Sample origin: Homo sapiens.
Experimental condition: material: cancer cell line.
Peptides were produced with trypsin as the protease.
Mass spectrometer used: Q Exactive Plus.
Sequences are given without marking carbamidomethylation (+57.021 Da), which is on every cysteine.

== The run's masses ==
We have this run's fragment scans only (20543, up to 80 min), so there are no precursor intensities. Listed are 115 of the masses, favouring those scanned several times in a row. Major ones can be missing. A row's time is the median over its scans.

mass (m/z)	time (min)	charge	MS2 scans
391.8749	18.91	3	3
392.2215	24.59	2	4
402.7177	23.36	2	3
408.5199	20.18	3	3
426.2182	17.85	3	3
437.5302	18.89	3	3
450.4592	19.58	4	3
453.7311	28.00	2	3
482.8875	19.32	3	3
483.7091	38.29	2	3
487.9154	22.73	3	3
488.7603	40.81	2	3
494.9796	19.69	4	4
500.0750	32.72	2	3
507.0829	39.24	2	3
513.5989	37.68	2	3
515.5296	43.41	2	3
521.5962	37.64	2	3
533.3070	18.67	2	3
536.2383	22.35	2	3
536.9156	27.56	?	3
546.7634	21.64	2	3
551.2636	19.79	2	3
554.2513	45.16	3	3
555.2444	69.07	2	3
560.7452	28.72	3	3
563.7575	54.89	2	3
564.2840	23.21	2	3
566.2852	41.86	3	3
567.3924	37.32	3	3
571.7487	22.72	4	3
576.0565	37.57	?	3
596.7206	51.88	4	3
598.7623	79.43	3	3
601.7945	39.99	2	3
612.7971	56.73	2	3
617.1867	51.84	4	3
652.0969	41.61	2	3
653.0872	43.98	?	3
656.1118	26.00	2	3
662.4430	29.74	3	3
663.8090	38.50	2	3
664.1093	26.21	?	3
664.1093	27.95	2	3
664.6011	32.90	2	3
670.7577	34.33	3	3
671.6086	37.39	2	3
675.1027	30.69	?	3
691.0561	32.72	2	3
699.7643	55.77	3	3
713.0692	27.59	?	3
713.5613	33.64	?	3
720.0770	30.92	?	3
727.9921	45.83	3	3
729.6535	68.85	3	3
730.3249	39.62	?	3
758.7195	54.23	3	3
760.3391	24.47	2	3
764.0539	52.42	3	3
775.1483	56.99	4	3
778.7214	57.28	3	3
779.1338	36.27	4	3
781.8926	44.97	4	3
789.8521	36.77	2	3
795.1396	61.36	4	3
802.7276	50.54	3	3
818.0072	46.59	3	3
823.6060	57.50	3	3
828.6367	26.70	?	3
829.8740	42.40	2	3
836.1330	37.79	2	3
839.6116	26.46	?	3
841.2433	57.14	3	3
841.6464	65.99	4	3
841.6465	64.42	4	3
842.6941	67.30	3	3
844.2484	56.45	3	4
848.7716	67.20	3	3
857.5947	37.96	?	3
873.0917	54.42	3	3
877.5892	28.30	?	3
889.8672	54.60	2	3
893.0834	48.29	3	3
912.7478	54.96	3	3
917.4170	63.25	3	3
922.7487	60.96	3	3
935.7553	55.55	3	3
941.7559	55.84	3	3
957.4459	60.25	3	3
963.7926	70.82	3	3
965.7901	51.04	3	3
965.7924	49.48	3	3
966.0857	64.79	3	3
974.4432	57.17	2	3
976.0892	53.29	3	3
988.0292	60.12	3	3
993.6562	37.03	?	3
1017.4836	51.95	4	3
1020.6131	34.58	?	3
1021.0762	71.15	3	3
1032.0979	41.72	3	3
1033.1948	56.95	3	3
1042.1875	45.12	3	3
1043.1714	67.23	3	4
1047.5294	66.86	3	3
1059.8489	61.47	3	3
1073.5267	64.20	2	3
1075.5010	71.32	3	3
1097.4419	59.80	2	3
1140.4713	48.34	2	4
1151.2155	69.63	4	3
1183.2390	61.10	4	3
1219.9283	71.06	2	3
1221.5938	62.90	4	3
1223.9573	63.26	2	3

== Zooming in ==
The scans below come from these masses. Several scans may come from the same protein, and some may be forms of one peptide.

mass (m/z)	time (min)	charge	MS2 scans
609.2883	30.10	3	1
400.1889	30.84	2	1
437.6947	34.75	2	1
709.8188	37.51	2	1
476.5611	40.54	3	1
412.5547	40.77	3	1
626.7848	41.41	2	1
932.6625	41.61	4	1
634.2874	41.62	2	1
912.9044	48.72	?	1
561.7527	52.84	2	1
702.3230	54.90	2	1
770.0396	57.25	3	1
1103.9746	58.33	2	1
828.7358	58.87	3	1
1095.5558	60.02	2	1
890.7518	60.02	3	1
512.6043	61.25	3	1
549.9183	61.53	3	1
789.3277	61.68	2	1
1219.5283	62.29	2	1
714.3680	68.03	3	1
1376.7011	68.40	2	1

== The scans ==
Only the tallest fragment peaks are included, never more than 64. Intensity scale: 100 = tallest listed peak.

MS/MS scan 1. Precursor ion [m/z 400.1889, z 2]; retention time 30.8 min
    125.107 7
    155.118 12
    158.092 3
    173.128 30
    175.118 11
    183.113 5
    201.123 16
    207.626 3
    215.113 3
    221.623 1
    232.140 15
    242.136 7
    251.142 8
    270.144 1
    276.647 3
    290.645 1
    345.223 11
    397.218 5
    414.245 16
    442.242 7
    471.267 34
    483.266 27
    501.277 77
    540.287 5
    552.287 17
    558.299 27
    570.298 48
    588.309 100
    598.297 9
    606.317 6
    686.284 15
Best candidate: LSSS(ph)LGR
Estimated probability: 0.98
From: Rhotekin (RTKN, Q9BST9) (or a close relative)
Peak labels: 175.118: y1 | 232.140: y2 | 345.223: y3 | 686.284: y6 | 201.123: b2 | 158.092: y1-NH3 | 215.113: y2-NH3 | 414.245: y4-H3PO4 | 207.626: y4-H3PO4++ | 501.277: y5-H3PO4 | 251.142: y5-H3PO4++ | 588.309: y6-H3PO4 | 183.113: b2-H2O | 270.144: b3-H2O | 173.128: a2

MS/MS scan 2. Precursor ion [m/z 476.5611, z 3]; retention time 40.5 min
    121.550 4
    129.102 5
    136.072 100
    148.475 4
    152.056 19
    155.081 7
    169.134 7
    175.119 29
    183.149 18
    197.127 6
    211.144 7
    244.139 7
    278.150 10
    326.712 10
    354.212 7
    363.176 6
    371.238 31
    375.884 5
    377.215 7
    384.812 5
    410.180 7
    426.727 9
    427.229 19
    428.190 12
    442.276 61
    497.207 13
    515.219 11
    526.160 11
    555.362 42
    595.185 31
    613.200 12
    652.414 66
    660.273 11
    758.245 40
Best candidate: RSS(ph)DSYPLAPVR
Estimated probability: 0.75
Alternatives: RS(ph)SDSYPLAPVR, 0.20
The site of the modification is ambiguous.
From: Rho GTPase-activating protein 29 (ARHGAP29, Q52LW3)
Peak labels, assuming the first: 175.119: y1 | 371.238: y3 | 442.276: y4 | 555.362: y5 | 652.414: y6 | 326.712: y6++ | 244.139: b2 | 526.160: b4 | 613.200: b5 | 354.212: y3-NH3 | 428.190: b4-H3PO4 | 515.219: b5-H3PO4 | 595.185: b5-H2O | 758.245: b6-H2O | 169.134: internal PV-CO | 183.149: internal PL-CO | 197.127: internal PV | 211.144: internal PL

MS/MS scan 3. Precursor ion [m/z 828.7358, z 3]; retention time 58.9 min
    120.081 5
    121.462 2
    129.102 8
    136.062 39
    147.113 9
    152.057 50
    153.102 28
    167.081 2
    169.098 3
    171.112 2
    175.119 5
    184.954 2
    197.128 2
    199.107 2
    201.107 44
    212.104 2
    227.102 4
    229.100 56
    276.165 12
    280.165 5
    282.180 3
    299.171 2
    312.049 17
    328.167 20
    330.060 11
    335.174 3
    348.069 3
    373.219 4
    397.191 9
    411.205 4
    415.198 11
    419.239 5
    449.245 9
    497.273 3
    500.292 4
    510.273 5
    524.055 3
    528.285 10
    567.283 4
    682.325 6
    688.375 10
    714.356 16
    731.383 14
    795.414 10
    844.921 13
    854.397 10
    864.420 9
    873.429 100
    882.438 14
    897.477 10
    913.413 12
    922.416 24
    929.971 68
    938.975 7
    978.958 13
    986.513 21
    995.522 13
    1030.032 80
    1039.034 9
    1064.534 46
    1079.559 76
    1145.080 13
Best candidate: PMVSLLGSGRPTGS(ph)PLSAEFSGTR
Estimated probability: 0.90
Alternatives: PMVSLLGSGRPT(ph)GSPLSAEFSGTR, 0.05
The site of the modification is ambiguous.
From: Tensin-3 (TNS3, Q68CZ2)
Peak labels, assuming the first: 175.119: y1 | 276.165: y2 | 567.283: y5 | 854.397: y8 | 1064.534: y10 | 922.416: y18++ | 978.958: y19++ | 229.100: b2 | 328.167: b3 | 415.198: b4 | 528.285: b5 | 844.921: y17-H3PO4++ | 873.429: y18-H3PO4++ | 913.413: y18-H2O++ | 929.971: y19-H3PO4++ | 986.513: y20-H3PO4++ | 1030.032: y21-H3PO4++ | 1079.559: y22-H3PO4++ | 1145.080: y23-H3PO4++ | 397.191: b4-H2O | 510.273: b5-H2O | 201.107: a2 | 171.112: internal LG | 199.107: internal PT | 120.081: imm. F

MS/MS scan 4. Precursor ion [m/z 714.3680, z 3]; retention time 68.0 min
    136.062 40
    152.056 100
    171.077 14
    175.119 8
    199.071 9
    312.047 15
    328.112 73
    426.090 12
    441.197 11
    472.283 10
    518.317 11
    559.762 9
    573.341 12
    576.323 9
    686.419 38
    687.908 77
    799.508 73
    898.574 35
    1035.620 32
Best candidate: S(ph)EELLDPELHVLITPSLR
Estimated probability: 0.99
From: Microtubule-actin cross-linking factor 1, isoforms 6/7 (MACF1, O94854)
Peak labels: 175.119: y1 | 472.283: y4 | 573.341: y5 | 686.419: y6 | 799.508: y7 | 898.574: y8 | 1035.620: y9 | 518.317: y9++ | 687.908: y12++ | 426.090: b3 | 199.071: b2-H3PO4 | 328.112: b3-H3PO4 | 441.197: b4-H3PO4

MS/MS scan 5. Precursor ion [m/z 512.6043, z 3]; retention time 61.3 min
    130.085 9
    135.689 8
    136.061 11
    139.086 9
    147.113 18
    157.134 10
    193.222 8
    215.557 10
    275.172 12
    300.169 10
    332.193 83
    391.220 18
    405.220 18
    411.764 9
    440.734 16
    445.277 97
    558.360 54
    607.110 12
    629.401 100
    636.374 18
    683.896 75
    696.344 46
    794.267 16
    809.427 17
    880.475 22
Best candidate: S(ph)PERPFLAILGGAK
Estimated probability: 0.99
From: Phosphoglycerate kinase 1 (PGK1, P00558)
Peak labels: 147.113: y1 | 275.172: y3 | 332.193: y4 | 445.277: y5 | 558.360: y6 | 629.401: y7 | 636.374: y12++ | 130.085: y1-NH3 | 696.344: b6-H3PO4 | 809.427: b7-H3PO4 | 405.220: b7-H3PO4++ | 440.734: b8-H3PO4++

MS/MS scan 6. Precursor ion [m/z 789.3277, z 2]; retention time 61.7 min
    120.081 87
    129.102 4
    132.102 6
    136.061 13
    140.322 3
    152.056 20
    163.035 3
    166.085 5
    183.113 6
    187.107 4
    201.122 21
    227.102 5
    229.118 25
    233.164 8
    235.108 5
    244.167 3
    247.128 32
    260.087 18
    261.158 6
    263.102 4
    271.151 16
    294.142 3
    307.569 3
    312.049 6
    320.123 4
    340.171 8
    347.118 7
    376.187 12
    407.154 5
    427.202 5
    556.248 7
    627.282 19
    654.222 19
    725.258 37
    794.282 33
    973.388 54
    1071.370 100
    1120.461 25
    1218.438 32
Best candidate: RNS(ph)SEASSGDFLDL
Estimated probability: 0.60
Alternatives: RNSS(ph)EASSGDFLDL, 0.35
The site of the modification is ambiguous.
From: Jupiter microtubule associated homolog 1 (JPT1, Q9UK76)
Peak labels, assuming the first: 132.102: y1 | 247.128: y2 | 271.151: b2 | 654.222: b5 | 725.258: b6 | 1071.370: b10 | 1218.438: b11 | 229.118: y2-H2O | 340.171: b3-H3PO4 | 427.202: b4-H3PO4 | 556.248: b5-H3PO4 | 627.282: b6-H3PO4 | 794.282: b7-H2O | 973.388: b10-H3PO4 | 1120.461: b11-H3PO4 | 233.164: internal FL-CO | 235.108: internal DF-CO | 260.087: internal SGD | 261.158: internal FL | 263.102: internal DF | 320.123: internal GDF | 347.118: internal SSGD | 376.187: internal DFL | 407.154: internal SGDF | 120.081: imm. F

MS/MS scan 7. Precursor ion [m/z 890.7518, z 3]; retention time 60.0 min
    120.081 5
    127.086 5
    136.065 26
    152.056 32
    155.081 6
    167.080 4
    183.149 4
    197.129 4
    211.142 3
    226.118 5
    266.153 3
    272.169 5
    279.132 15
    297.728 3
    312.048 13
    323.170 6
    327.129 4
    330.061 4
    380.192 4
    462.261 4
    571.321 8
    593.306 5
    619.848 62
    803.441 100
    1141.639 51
Best candidate: ESQMTPSHGGS(ph)PVGPPQLPIMSSLR
Estimated probability: 0.30
Alternatives: ESQMT(ph)PSHGGSPVGPPQLPIMSSLR, 0.20; ESQMTPS(ph)HGGSPVGPPQLPIMSSLR, 0.05
The site of the modification is ambiguous.
From: Peregrin (BRPF1, P55201), if the peptide is right
Peak labels, assuming the first: 462.261: y4 | 593.306: y5 | 803.441: y7 | 1141.639: y10 | 571.321: y10++ | 619.848: y11++ | 327.129: b3-H2O | 127.086: internal GP-CO | 155.081: internal GP | 183.149: internal LP-CO | 197.129: internal PV | 211.142: internal LP | 226.118: internal PQ | 323.170: internal PPQ | 380.192: internal GPPQ

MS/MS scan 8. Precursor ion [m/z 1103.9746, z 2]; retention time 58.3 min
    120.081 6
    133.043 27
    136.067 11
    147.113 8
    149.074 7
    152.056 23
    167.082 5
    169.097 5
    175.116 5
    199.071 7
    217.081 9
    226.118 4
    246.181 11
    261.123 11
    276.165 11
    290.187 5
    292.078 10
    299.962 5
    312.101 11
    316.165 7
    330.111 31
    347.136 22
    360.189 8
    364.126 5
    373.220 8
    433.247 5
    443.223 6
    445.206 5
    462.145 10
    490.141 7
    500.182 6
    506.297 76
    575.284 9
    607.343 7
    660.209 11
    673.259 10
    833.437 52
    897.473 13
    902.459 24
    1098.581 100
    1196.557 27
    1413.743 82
Best candidate: ESMCSTPAFPVS(ph)PETPYVK
Estimated probability: 0.99
From: Tensin-3 (TNS3, Q68CZ2)
Peak labels: 147.113: y1 | 246.181: y2 | 506.297: y4 | 607.343: y5 | 833.437: y7 | 1196.557: y10 | 217.081: b2 | 902.459: y8-H3PO4 | 1098.581: y10-H3PO4 | 1413.743: y13-H3PO4 | 199.071: b2-H2O | 330.111: b3-H2O | 490.141: b4-H2O | 169.097: internal PA | 261.123: internal PY | 292.078: internal MC | 316.165: internal PAF | 360.189: internal PYV | 364.126: internal PVS(ph) | 120.081: imm. F | 133.043: imm. C(cam)

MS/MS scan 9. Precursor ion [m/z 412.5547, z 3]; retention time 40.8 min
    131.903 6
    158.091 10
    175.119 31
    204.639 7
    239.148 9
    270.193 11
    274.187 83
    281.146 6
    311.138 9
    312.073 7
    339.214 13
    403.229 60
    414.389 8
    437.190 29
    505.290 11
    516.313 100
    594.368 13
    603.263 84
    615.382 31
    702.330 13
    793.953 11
Best candidate: LRS(ph)PSVLEVR
Estimated probability: 0.99
From: Rab-3A-interacting protein (RAB3IP, Q96QF0)
Peak labels: 175.119: y1 | 274.187: y2 | 403.229: y3 | 516.313: y4 | 615.382: y5 | 270.193: b2 | 437.190: b3 | 311.138: b5++ | 158.091: y1-NH3 | 339.214: b3-H3PO4 | 603.263: b5-H2O | 702.330: b6-H2O

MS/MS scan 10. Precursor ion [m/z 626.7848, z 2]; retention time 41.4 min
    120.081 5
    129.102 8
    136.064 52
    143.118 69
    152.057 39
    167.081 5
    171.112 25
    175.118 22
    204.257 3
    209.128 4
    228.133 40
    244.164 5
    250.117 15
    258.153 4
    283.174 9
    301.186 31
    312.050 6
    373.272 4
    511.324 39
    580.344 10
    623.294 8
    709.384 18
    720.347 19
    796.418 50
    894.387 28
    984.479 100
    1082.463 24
Best candidate: AVGMSES(ph)PIGPK
Estimated probability: 0.98
From: Tensin-3 (TNS3, Q68CZ2)
Peak labels: 244.164: y2 | 301.186: y3 | 511.324: y5 | 894.387: y8 | 1082.463: y10 | 171.112: b2 | 228.133: b3 | 129.102: y1-H2O | 283.174: y3-H2O | 580.344: y6-H3PO4 | 709.384: y7-H3PO4 | 796.418: y8-H3PO4 | 984.479: y10-H3PO4 | 143.118: a2

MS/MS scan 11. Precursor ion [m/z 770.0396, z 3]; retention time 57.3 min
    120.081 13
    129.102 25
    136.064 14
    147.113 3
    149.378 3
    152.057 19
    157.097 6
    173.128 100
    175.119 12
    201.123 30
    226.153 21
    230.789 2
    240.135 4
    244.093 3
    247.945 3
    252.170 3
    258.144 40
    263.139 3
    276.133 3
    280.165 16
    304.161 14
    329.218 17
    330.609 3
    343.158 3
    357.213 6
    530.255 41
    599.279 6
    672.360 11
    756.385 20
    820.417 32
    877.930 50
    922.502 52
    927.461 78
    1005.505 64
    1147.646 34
Best candidate: SIGVVDQGCFPKPLLS(ph)PEER
Estimated probability: 0.99
From: Rho GTPase-activating protein 29 (ARHGAP29, Q52LW3)
Peak labels: 175.119: y1 | 304.161: y2 | 530.255: y4 | 201.123: b2 | 258.144: b3 | 357.213: b4 | 756.385: b8 | 599.279: y5-H3PO4 | 922.502: y8-H3PO4 | 1147.646: y10-H3PO4 | 820.417: y14-H3PO4++ | 877.930: y15-H3PO4++ | 927.461: y16-H3PO4++ | 1005.505: y18-H3PO4++ | 240.135: b3-H2O | 173.128: a2 | 329.218: a4 | 129.102: internal GV-CO | 157.097: internal GV | 226.153: internal PK | 244.093: internal DQ | 343.158: internal VDQ | 120.081: imm. F

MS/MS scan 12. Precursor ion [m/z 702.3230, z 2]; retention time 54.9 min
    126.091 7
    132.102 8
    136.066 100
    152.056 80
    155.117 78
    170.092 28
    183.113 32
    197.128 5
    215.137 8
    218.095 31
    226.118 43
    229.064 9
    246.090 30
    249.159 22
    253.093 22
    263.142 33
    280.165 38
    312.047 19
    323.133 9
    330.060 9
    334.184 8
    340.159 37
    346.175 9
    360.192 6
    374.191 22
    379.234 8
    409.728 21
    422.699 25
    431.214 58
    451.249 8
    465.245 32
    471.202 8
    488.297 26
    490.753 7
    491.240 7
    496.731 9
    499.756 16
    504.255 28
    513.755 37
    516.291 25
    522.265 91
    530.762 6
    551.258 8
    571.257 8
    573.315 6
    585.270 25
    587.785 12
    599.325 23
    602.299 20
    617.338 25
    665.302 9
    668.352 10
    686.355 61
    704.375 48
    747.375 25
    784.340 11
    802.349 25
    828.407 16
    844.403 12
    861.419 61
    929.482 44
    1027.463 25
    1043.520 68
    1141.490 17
Best candidate: S(ph)LPVHTSPQNML
Estimated probability: 0.99
From: Protein Smaug homolog 1 (SAMD4A, Q9UPU9)
Peak labels: 132.102: y1 | 263.142: y2 | 602.299: y5 | 513.755: y9++ | 802.349: b7 | 1027.463: b9 | 1141.490: b10 | 571.257: b10++ | 585.270: y5-NH3 | 183.113: b2-H3PO4 | 280.165: b3-H3PO4 | 379.234: b4-H3PO4 | 516.291: b5-H3PO4 | 617.338: b6-H3PO4 | 704.375: b7-H3PO4 | 784.340: b7-H2O | 929.482: b9-H3PO4 | 465.245: b9-H3PO4++ | 1043.520: b10-H3PO4 | 522.265: b10-H3PO4++ | 587.785: b11-H3PO4++ | 253.093: a2 | 340.159: internal PQN | 471.202: internal PQNM

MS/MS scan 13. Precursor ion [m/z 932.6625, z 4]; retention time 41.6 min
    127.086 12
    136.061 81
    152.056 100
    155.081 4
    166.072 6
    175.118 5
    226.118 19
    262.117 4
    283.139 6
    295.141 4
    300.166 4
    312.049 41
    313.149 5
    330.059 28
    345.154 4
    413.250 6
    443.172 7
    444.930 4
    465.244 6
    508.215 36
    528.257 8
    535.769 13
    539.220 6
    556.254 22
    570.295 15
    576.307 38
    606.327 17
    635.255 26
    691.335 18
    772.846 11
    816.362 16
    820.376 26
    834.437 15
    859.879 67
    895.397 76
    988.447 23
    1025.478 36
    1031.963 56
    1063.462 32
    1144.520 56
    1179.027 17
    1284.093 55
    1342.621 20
Best candidate: GPQCLPSDHAPLS(ph)PQSSVASSGSGGSEHLEDQTTAR
Estimated probability: 0.99
From: Protein Smaug homolog 1 (SAMD4A, Q9UPU9)
Peak labels: 175.118: y1 | 576.307: y5 | 691.335: y6 | 820.376: y7 | 772.846: y15++ | 816.362: y16++ | 859.879: y17++ | 895.397: y18++ | 988.447: y20++ | 1031.963: y21++ | 1144.520: y23++ | 155.081: b2 | 283.139: b3 | 443.172: b4 | 556.254: b5 | 1063.462: b10 | 1179.027: y24-H3PO4++ | 1284.093: y26-H3PO4++ | 539.220: b5-NH3 | 1342.621: b13-H3PO4 | 127.086: a2 | 528.257: a5 | 226.118: internal PQ | 295.141: internal PQS-H2O | 313.149: internal PQS | 508.215: internal PSDHA

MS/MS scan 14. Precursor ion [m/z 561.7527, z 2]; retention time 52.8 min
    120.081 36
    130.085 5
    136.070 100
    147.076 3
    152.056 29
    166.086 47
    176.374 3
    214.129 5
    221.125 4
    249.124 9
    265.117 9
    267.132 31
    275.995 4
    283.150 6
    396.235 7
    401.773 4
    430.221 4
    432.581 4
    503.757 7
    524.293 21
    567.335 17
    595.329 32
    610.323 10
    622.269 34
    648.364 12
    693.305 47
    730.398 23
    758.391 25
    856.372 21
Best candidate: RGS(ph)LQAYTF
Estimated probability: 0.99
From: E3 ubiquitin-protein ligase NEDD4 (NEDD4, P46934)
Peak labels: 166.086: y1 | 267.132: y2 | 214.129: b2 | 622.269: b5 | 693.305: b6 | 856.372: b7 | 249.124: y2-H2O | 283.150: b3-H3PO4 | 396.235: b4-H3PO4 | 524.293: b5-H3PO4 | 595.329: b6-H3PO4 | 758.391: b7-H3PO4 | 430.221: b8-H3PO4++ | 265.117: internal YT | 120.081: imm. F

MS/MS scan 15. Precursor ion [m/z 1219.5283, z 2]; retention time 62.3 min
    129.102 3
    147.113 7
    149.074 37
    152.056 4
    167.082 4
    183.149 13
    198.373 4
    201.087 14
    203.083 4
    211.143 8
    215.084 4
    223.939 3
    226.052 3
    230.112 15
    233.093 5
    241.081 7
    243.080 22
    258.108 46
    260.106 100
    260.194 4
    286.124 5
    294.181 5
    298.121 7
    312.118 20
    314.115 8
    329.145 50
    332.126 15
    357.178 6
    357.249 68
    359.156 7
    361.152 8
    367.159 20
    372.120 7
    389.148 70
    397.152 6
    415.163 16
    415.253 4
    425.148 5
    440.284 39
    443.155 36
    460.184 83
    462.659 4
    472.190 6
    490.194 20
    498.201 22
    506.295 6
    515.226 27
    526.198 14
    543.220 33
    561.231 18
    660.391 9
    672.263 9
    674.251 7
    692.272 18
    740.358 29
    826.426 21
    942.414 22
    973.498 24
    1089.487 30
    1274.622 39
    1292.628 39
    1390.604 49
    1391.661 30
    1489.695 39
Best candidate: MQEAMTQEVSDVFSDTTT(ph)PIK
Estimated probability: 0.95
From: Vinculin (VCL, P18206)
Peak labels: 147.113: y1 | 260.194: y2 | 357.249: y3 | 740.358: y6 | 942.414: y8 | 1089.487: y9 | 1390.604: y12 | 1489.695: y13 | 260.106: b2 | 389.148: b3 | 460.184: b4 | 692.272: b6 | 129.102: y1-H2O | 440.284: y4-H3PO4 | 1292.628: y12-H3PO4 | 243.080: b2-NH3 | 372.120: b3-NH3 | 443.155: b4-NH3 | 361.152: a3 | 183.149: internal PI-CO | 201.087: internal EA | 203.083: internal AM | 211.143: internal PI | 215.084: internal MT-H2O | 230.112: internal TQ | 233.093: internal MT | 258.108: internal QE | 314.115: internal EAM-H2O | 329.145: internal QEA | 332.126: internal EAM | 357.178: internal QEV | 359.156: internal TQE | 490.194: internal MTQE

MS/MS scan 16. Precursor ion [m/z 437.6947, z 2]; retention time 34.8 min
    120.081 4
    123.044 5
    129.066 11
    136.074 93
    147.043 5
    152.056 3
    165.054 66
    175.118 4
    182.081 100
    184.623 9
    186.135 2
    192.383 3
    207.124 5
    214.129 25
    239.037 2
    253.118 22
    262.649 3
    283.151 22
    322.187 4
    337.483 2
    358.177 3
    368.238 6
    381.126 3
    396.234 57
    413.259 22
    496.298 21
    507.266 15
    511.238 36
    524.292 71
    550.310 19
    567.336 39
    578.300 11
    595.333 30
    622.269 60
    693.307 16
Compared with scan 14, this peptide measures about 248.12 Da lighter. The peaks in common include scan 14's b2, b5 and b6.
Best candidate: RGS(ph)LQAY
Estimated probability: 0.99
From: E3 ubiquitin-protein ligase NEDD4 (NEDD4, P46934)
Peak labels: 182.081: y1 | 253.118: y2 | 214.129: b2 | 381.126: b3 | 622.269: b5 | 693.307: b6 | 283.151: b3-H3PO4 | 396.234: b4-H3PO4 | 524.292: b5-H3PO4 | 262.649: b5-H3PO4++ | 595.333: b6-H3PO4 | 186.135: a2 | 136.074: imm. Y

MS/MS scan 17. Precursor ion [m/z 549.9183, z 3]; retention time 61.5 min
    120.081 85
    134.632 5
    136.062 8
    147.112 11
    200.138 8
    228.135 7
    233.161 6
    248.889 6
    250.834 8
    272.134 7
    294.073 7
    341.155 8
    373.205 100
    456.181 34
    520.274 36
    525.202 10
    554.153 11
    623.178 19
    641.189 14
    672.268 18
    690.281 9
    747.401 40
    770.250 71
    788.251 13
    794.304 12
Best candidate: RDS(ph)DSFLNIFPEK
Estimated probability: 0.99
From: Microtubule-actin cross-linking factor 1, isoforms 6/7 (MACF1, O94854)
Peak labels: 147.112: y1 | 373.205: y3 | 520.274: y4 | 747.401: y6 | 272.134: b2 | 554.153: b4 | 641.189: b5 | 788.251: b6 | 341.155: b3-H3PO4 | 456.181: b4-H3PO4 | 623.178: b5-H2O | 690.281: b6-H3PO4 | 770.250: b6-H2O | 200.138: internal LN-CO | 228.135: internal LN | 120.081: imm. F

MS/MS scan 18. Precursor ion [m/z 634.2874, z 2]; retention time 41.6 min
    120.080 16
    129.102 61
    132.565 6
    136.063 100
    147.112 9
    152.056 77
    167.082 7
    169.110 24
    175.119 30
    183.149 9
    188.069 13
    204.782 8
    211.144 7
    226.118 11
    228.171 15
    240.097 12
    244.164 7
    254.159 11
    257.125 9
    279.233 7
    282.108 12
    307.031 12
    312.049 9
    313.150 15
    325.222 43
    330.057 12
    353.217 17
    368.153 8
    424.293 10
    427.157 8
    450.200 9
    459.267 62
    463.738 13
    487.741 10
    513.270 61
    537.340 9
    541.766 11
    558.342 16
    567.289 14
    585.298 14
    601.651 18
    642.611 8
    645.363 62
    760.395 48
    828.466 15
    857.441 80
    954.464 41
Best candidate: GSVS(ph)PDSVGGGLR
Estimated probability: 0.99
From: Tensin-3 (TNS3, Q68CZ2)
Peak labels: 175.119: y1 | 459.267: y5 | 558.342: y6 | 645.363: y7 | 760.395: y8 | 857.441: y9 | 463.738: y10-H3PO4++ | 513.270: y11-H3PO4++ | 226.118: b3-H2O | 313.150: b4-H3PO4 | 585.298: p-H3PO4++

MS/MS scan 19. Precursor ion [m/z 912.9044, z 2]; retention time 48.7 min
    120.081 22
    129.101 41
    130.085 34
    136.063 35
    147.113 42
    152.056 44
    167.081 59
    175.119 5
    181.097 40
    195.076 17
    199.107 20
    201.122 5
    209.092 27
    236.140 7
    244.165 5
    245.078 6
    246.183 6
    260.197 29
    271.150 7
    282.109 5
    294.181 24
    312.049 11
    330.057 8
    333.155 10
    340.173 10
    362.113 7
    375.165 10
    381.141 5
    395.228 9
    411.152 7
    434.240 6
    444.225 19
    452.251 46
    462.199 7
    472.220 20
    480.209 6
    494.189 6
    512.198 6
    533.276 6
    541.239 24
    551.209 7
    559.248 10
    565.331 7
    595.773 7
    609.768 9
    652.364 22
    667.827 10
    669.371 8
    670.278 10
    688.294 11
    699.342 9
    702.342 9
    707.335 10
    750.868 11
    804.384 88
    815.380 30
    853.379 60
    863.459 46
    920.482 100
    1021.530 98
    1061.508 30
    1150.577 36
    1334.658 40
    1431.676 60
Best candidate: EPPS(ph)PSETGPNSLGTFK
Estimated probability: 0.99
From: Rho GTPase-activating protein 29 (ARHGAP29, Q52LW3)
Peak labels: 147.113: y1 | 294.181: y2 | 395.228: y3 | 452.251: y4 | 565.331: y5 | 652.364: y6 | 863.459: y8 | 920.482: y9 | 1021.530: y10 | 1150.577: y11 | 1334.658: y13 | 667.827: y13++ | 129.101: y1-H2O | 130.085: y1-NH3 | 434.240: y4-H2O | 702.342: y14-H3PO4++ | 750.868: y15-H3PO4++ | 209.092: b2-H2O | 199.107: a2 | 201.122: internal SL | 362.113: internal PPS(ph) | 120.081: imm. F

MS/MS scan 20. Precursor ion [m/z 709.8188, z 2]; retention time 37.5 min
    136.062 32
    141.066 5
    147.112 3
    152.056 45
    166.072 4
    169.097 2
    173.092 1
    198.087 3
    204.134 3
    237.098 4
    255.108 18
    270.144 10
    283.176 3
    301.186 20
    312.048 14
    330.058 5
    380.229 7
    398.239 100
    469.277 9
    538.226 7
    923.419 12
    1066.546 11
Best candidate: GGGT(ph)PDANSLAPPGK
Estimated probability: 0.98
From: Pygopus homolog 2 (PYGO2, Q9BRQ0)
Peak labels: 147.112: y1 | 204.134: y2 | 301.186: y3 | 398.239: y4 | 469.277: y5 | 1066.546: y11 | 283.176: y3-H2O | 380.229: y4-H2O | 255.108: b4-H3PO4 | 538.226: b7-H3PO4 | 923.419: b11-H3PO4 | 169.097: internal AP

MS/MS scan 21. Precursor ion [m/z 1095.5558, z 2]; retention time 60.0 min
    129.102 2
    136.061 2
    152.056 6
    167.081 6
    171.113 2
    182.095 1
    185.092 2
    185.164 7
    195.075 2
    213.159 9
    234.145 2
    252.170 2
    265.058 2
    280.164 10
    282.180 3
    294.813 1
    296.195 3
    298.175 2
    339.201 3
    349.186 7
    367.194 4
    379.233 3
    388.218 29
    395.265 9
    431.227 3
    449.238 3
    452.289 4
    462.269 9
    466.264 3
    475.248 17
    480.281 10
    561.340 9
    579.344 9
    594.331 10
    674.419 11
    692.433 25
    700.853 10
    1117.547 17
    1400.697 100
Best candidate: VLLS(ph)PSIPSVGQDQTLSPGSK
Estimated probability: 0.80
Alternatives: VLLSPS(ph)IPSVGQDQTLSPGSK, 0.10
The site of the modification is ambiguous.
From: Apoptosis-stimulating of p53 protein 2 (TP53BP2, Q13625)
Peak labels, assuming the first: 234.145: y2 | 388.218: y4 | 475.248: y5 | 1117.547: y11 | 1400.697: y14 | 700.853: y14++ | 213.159: b2 | 129.102: y1-H2O | 395.265: b4-H3PO4 | 579.344: b6-H3PO4 | 692.433: b7-H3PO4 | 185.164: a2 | 167.081: internal PS-H2O | 185.092: internal PS | 265.058: internal S(ph)P | 280.164: internal PSI-H2O | 298.175: internal PSI

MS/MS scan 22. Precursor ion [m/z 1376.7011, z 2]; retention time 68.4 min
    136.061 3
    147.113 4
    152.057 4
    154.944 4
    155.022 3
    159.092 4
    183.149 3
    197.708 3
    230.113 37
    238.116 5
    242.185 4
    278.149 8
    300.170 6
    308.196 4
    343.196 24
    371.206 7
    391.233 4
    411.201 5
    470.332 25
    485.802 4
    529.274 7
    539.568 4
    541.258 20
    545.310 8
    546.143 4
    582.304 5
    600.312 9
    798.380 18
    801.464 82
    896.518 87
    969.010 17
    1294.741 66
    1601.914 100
Best candidate: TQLWASEPGT(ph)PPLPTSLPSQNPILK
Estimated probability: 0.80
Alternatives: TQLWAS(ph)EPGTPPLPTSLPSQNPILK, 0.05
The site of the modification is ambiguous.
From: Serrate RNA effector molecule homolog (SRRT, Q9BXP5)
Peak labels, assuming the first: 147.113: y1 | 470.332: y4 | 896.518: y8 | 1294.741: y12 | 1601.914: y15 | 801.464: y15++ | 969.010: y18++ | 230.113: b2 | 343.196: b3 | 529.274: b4 | 600.312: b5 | 242.185: y2-H2O | 582.304: b5-H2O | 798.380: b7-H2O | 300.170: internal LW | 308.196: internal PPL | 371.206: internal LWA | 159.092: imm. W

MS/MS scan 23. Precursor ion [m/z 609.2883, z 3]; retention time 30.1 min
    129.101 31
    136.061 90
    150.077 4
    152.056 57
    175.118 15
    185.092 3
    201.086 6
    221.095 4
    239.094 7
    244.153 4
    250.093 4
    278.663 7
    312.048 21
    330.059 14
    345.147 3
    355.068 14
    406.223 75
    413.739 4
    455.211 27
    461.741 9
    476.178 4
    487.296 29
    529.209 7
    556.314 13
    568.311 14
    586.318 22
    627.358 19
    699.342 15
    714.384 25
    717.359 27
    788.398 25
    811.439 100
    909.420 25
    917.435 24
Best candidate: KIDAGTMAEPSAS(ph)PSKR
Estimated probability: 0.99
From: Uncharacterized protein C9orf40 (C9orf40, Q8IXQ3)
Peak labels: 175.118: y1 | 487.296: y4 | 244.153: y4++ | 909.420: y8 | 455.211: y8++ | 586.318: b6 | 717.359: b7 | 788.398: b8 | 917.435: b9 | 556.314: y5-H3PO4 | 278.663: y5-H3PO4++ | 627.358: y6-H3PO4 | 714.384: y7-H3PO4 | 811.439: y8-H3PO4 | 406.223: y8-H3PO4++ | 568.311: b6-H2O | 699.342: b7-H2O | 185.092: internal PS | 201.086: internal AE

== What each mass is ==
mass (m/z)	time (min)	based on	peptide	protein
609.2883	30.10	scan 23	KIDAGTMAEPSAS(ph)PSKR	C9orf40
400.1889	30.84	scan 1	LSSS(ph)LGR	RTKN (or a close relative)
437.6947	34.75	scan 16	RGS(ph)LQAY	NEDD4
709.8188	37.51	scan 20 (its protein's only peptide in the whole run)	GGGT(ph)PDANSLAPPGK	PYGO2 (rests on one peptide)
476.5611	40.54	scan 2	RSS(ph)DSYPLAPVR (site uncertain)	ARHGAP29
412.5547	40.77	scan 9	LRS(ph)PSVLEVR	RAB3IP
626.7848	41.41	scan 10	AVGMSES(ph)PIGPK	TNS3
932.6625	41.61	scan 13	GPQCLPSDHAPLS(ph)PQSSVASSGSGGSEHLEDQTTAR	SAMD4A
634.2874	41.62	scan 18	GSVS(ph)PDSVGGGLR	TNS3
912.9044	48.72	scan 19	EPPS(ph)PSETGPNSLGTFK	ARHGAP29
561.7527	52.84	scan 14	RGS(ph)LQAYTF	NEDD4
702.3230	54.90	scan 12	S(ph)LPVHTSPQNML	SAMD4A
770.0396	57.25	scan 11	SIGVVDQGCFPKPLLS(ph)PEER	ARHGAP29
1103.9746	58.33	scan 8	ESMCSTPAFPVS(ph)PETPYVK	TNS3
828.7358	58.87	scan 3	PMVSLLGSGRPTGS(ph)PLSAEFSGTR (site uncertain)	TNS3
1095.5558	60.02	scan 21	VLLS(ph)PSIPSVGQDQTLSPGSK (site uncertain)	TP53BP2
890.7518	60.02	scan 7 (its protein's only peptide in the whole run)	ESQMTPSHGGS(ph)PVGPPQLPIMSSLR (only a guess)	BRPF1, if the peptide is right (rests on one peptide)
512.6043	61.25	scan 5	S(ph)PERPFLAILGGAK	PGK1
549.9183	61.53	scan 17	RDS(ph)DSFLNIFPEK	MACF1
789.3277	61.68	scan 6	RNS(ph)SEASSGDFLDL (site uncertain)	JPT1
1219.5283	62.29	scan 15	MQEAMTQEVSDVFSDTTT(ph)PIK	VCL
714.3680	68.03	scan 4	S(ph)EELLDPELHVLITPSLR	MACF1
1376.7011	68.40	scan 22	TQLWASEPGT(ph)PPLPTSLPSQNPILK (site uncertain)	SRRT

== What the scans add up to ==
- Scans 2, 11 and 19: 3 peptides of Rho GTPase-activating protein 29 (ARHGAP29, Q52LW3). These scans cover residues 586-602, 898-917 and 1142-1153 of its 1261 residues.
- Scans 3, 8, 10 and 18: 4 peptides of Tensin-3 (TNS3, Q68CZ2). These scans cover residues 729-741, 839-857, 895-906 and 956-979 of its 1445 residues.
- Scans 4 and 17: 2 peptides of Microtubule-actin cross-linking factor 1, isoforms 6/7 (MACF1, O94854). These scans cover residues 295-312 and 800-812 of its 3515 residues.
- Scans 12 and 13: 2 peptides of Protein Smaug homolog 1 (SAMD4A, Q9UPU9). These scans cover residues 280-315 and 665-676 of its 718 residues.
- Scans 14 and 16: 2 peptides of E3 ubiquitin-protein ligase NEDD4 (NEDD4, P46934). These scans cover residues 745-753 of its 1319 residues.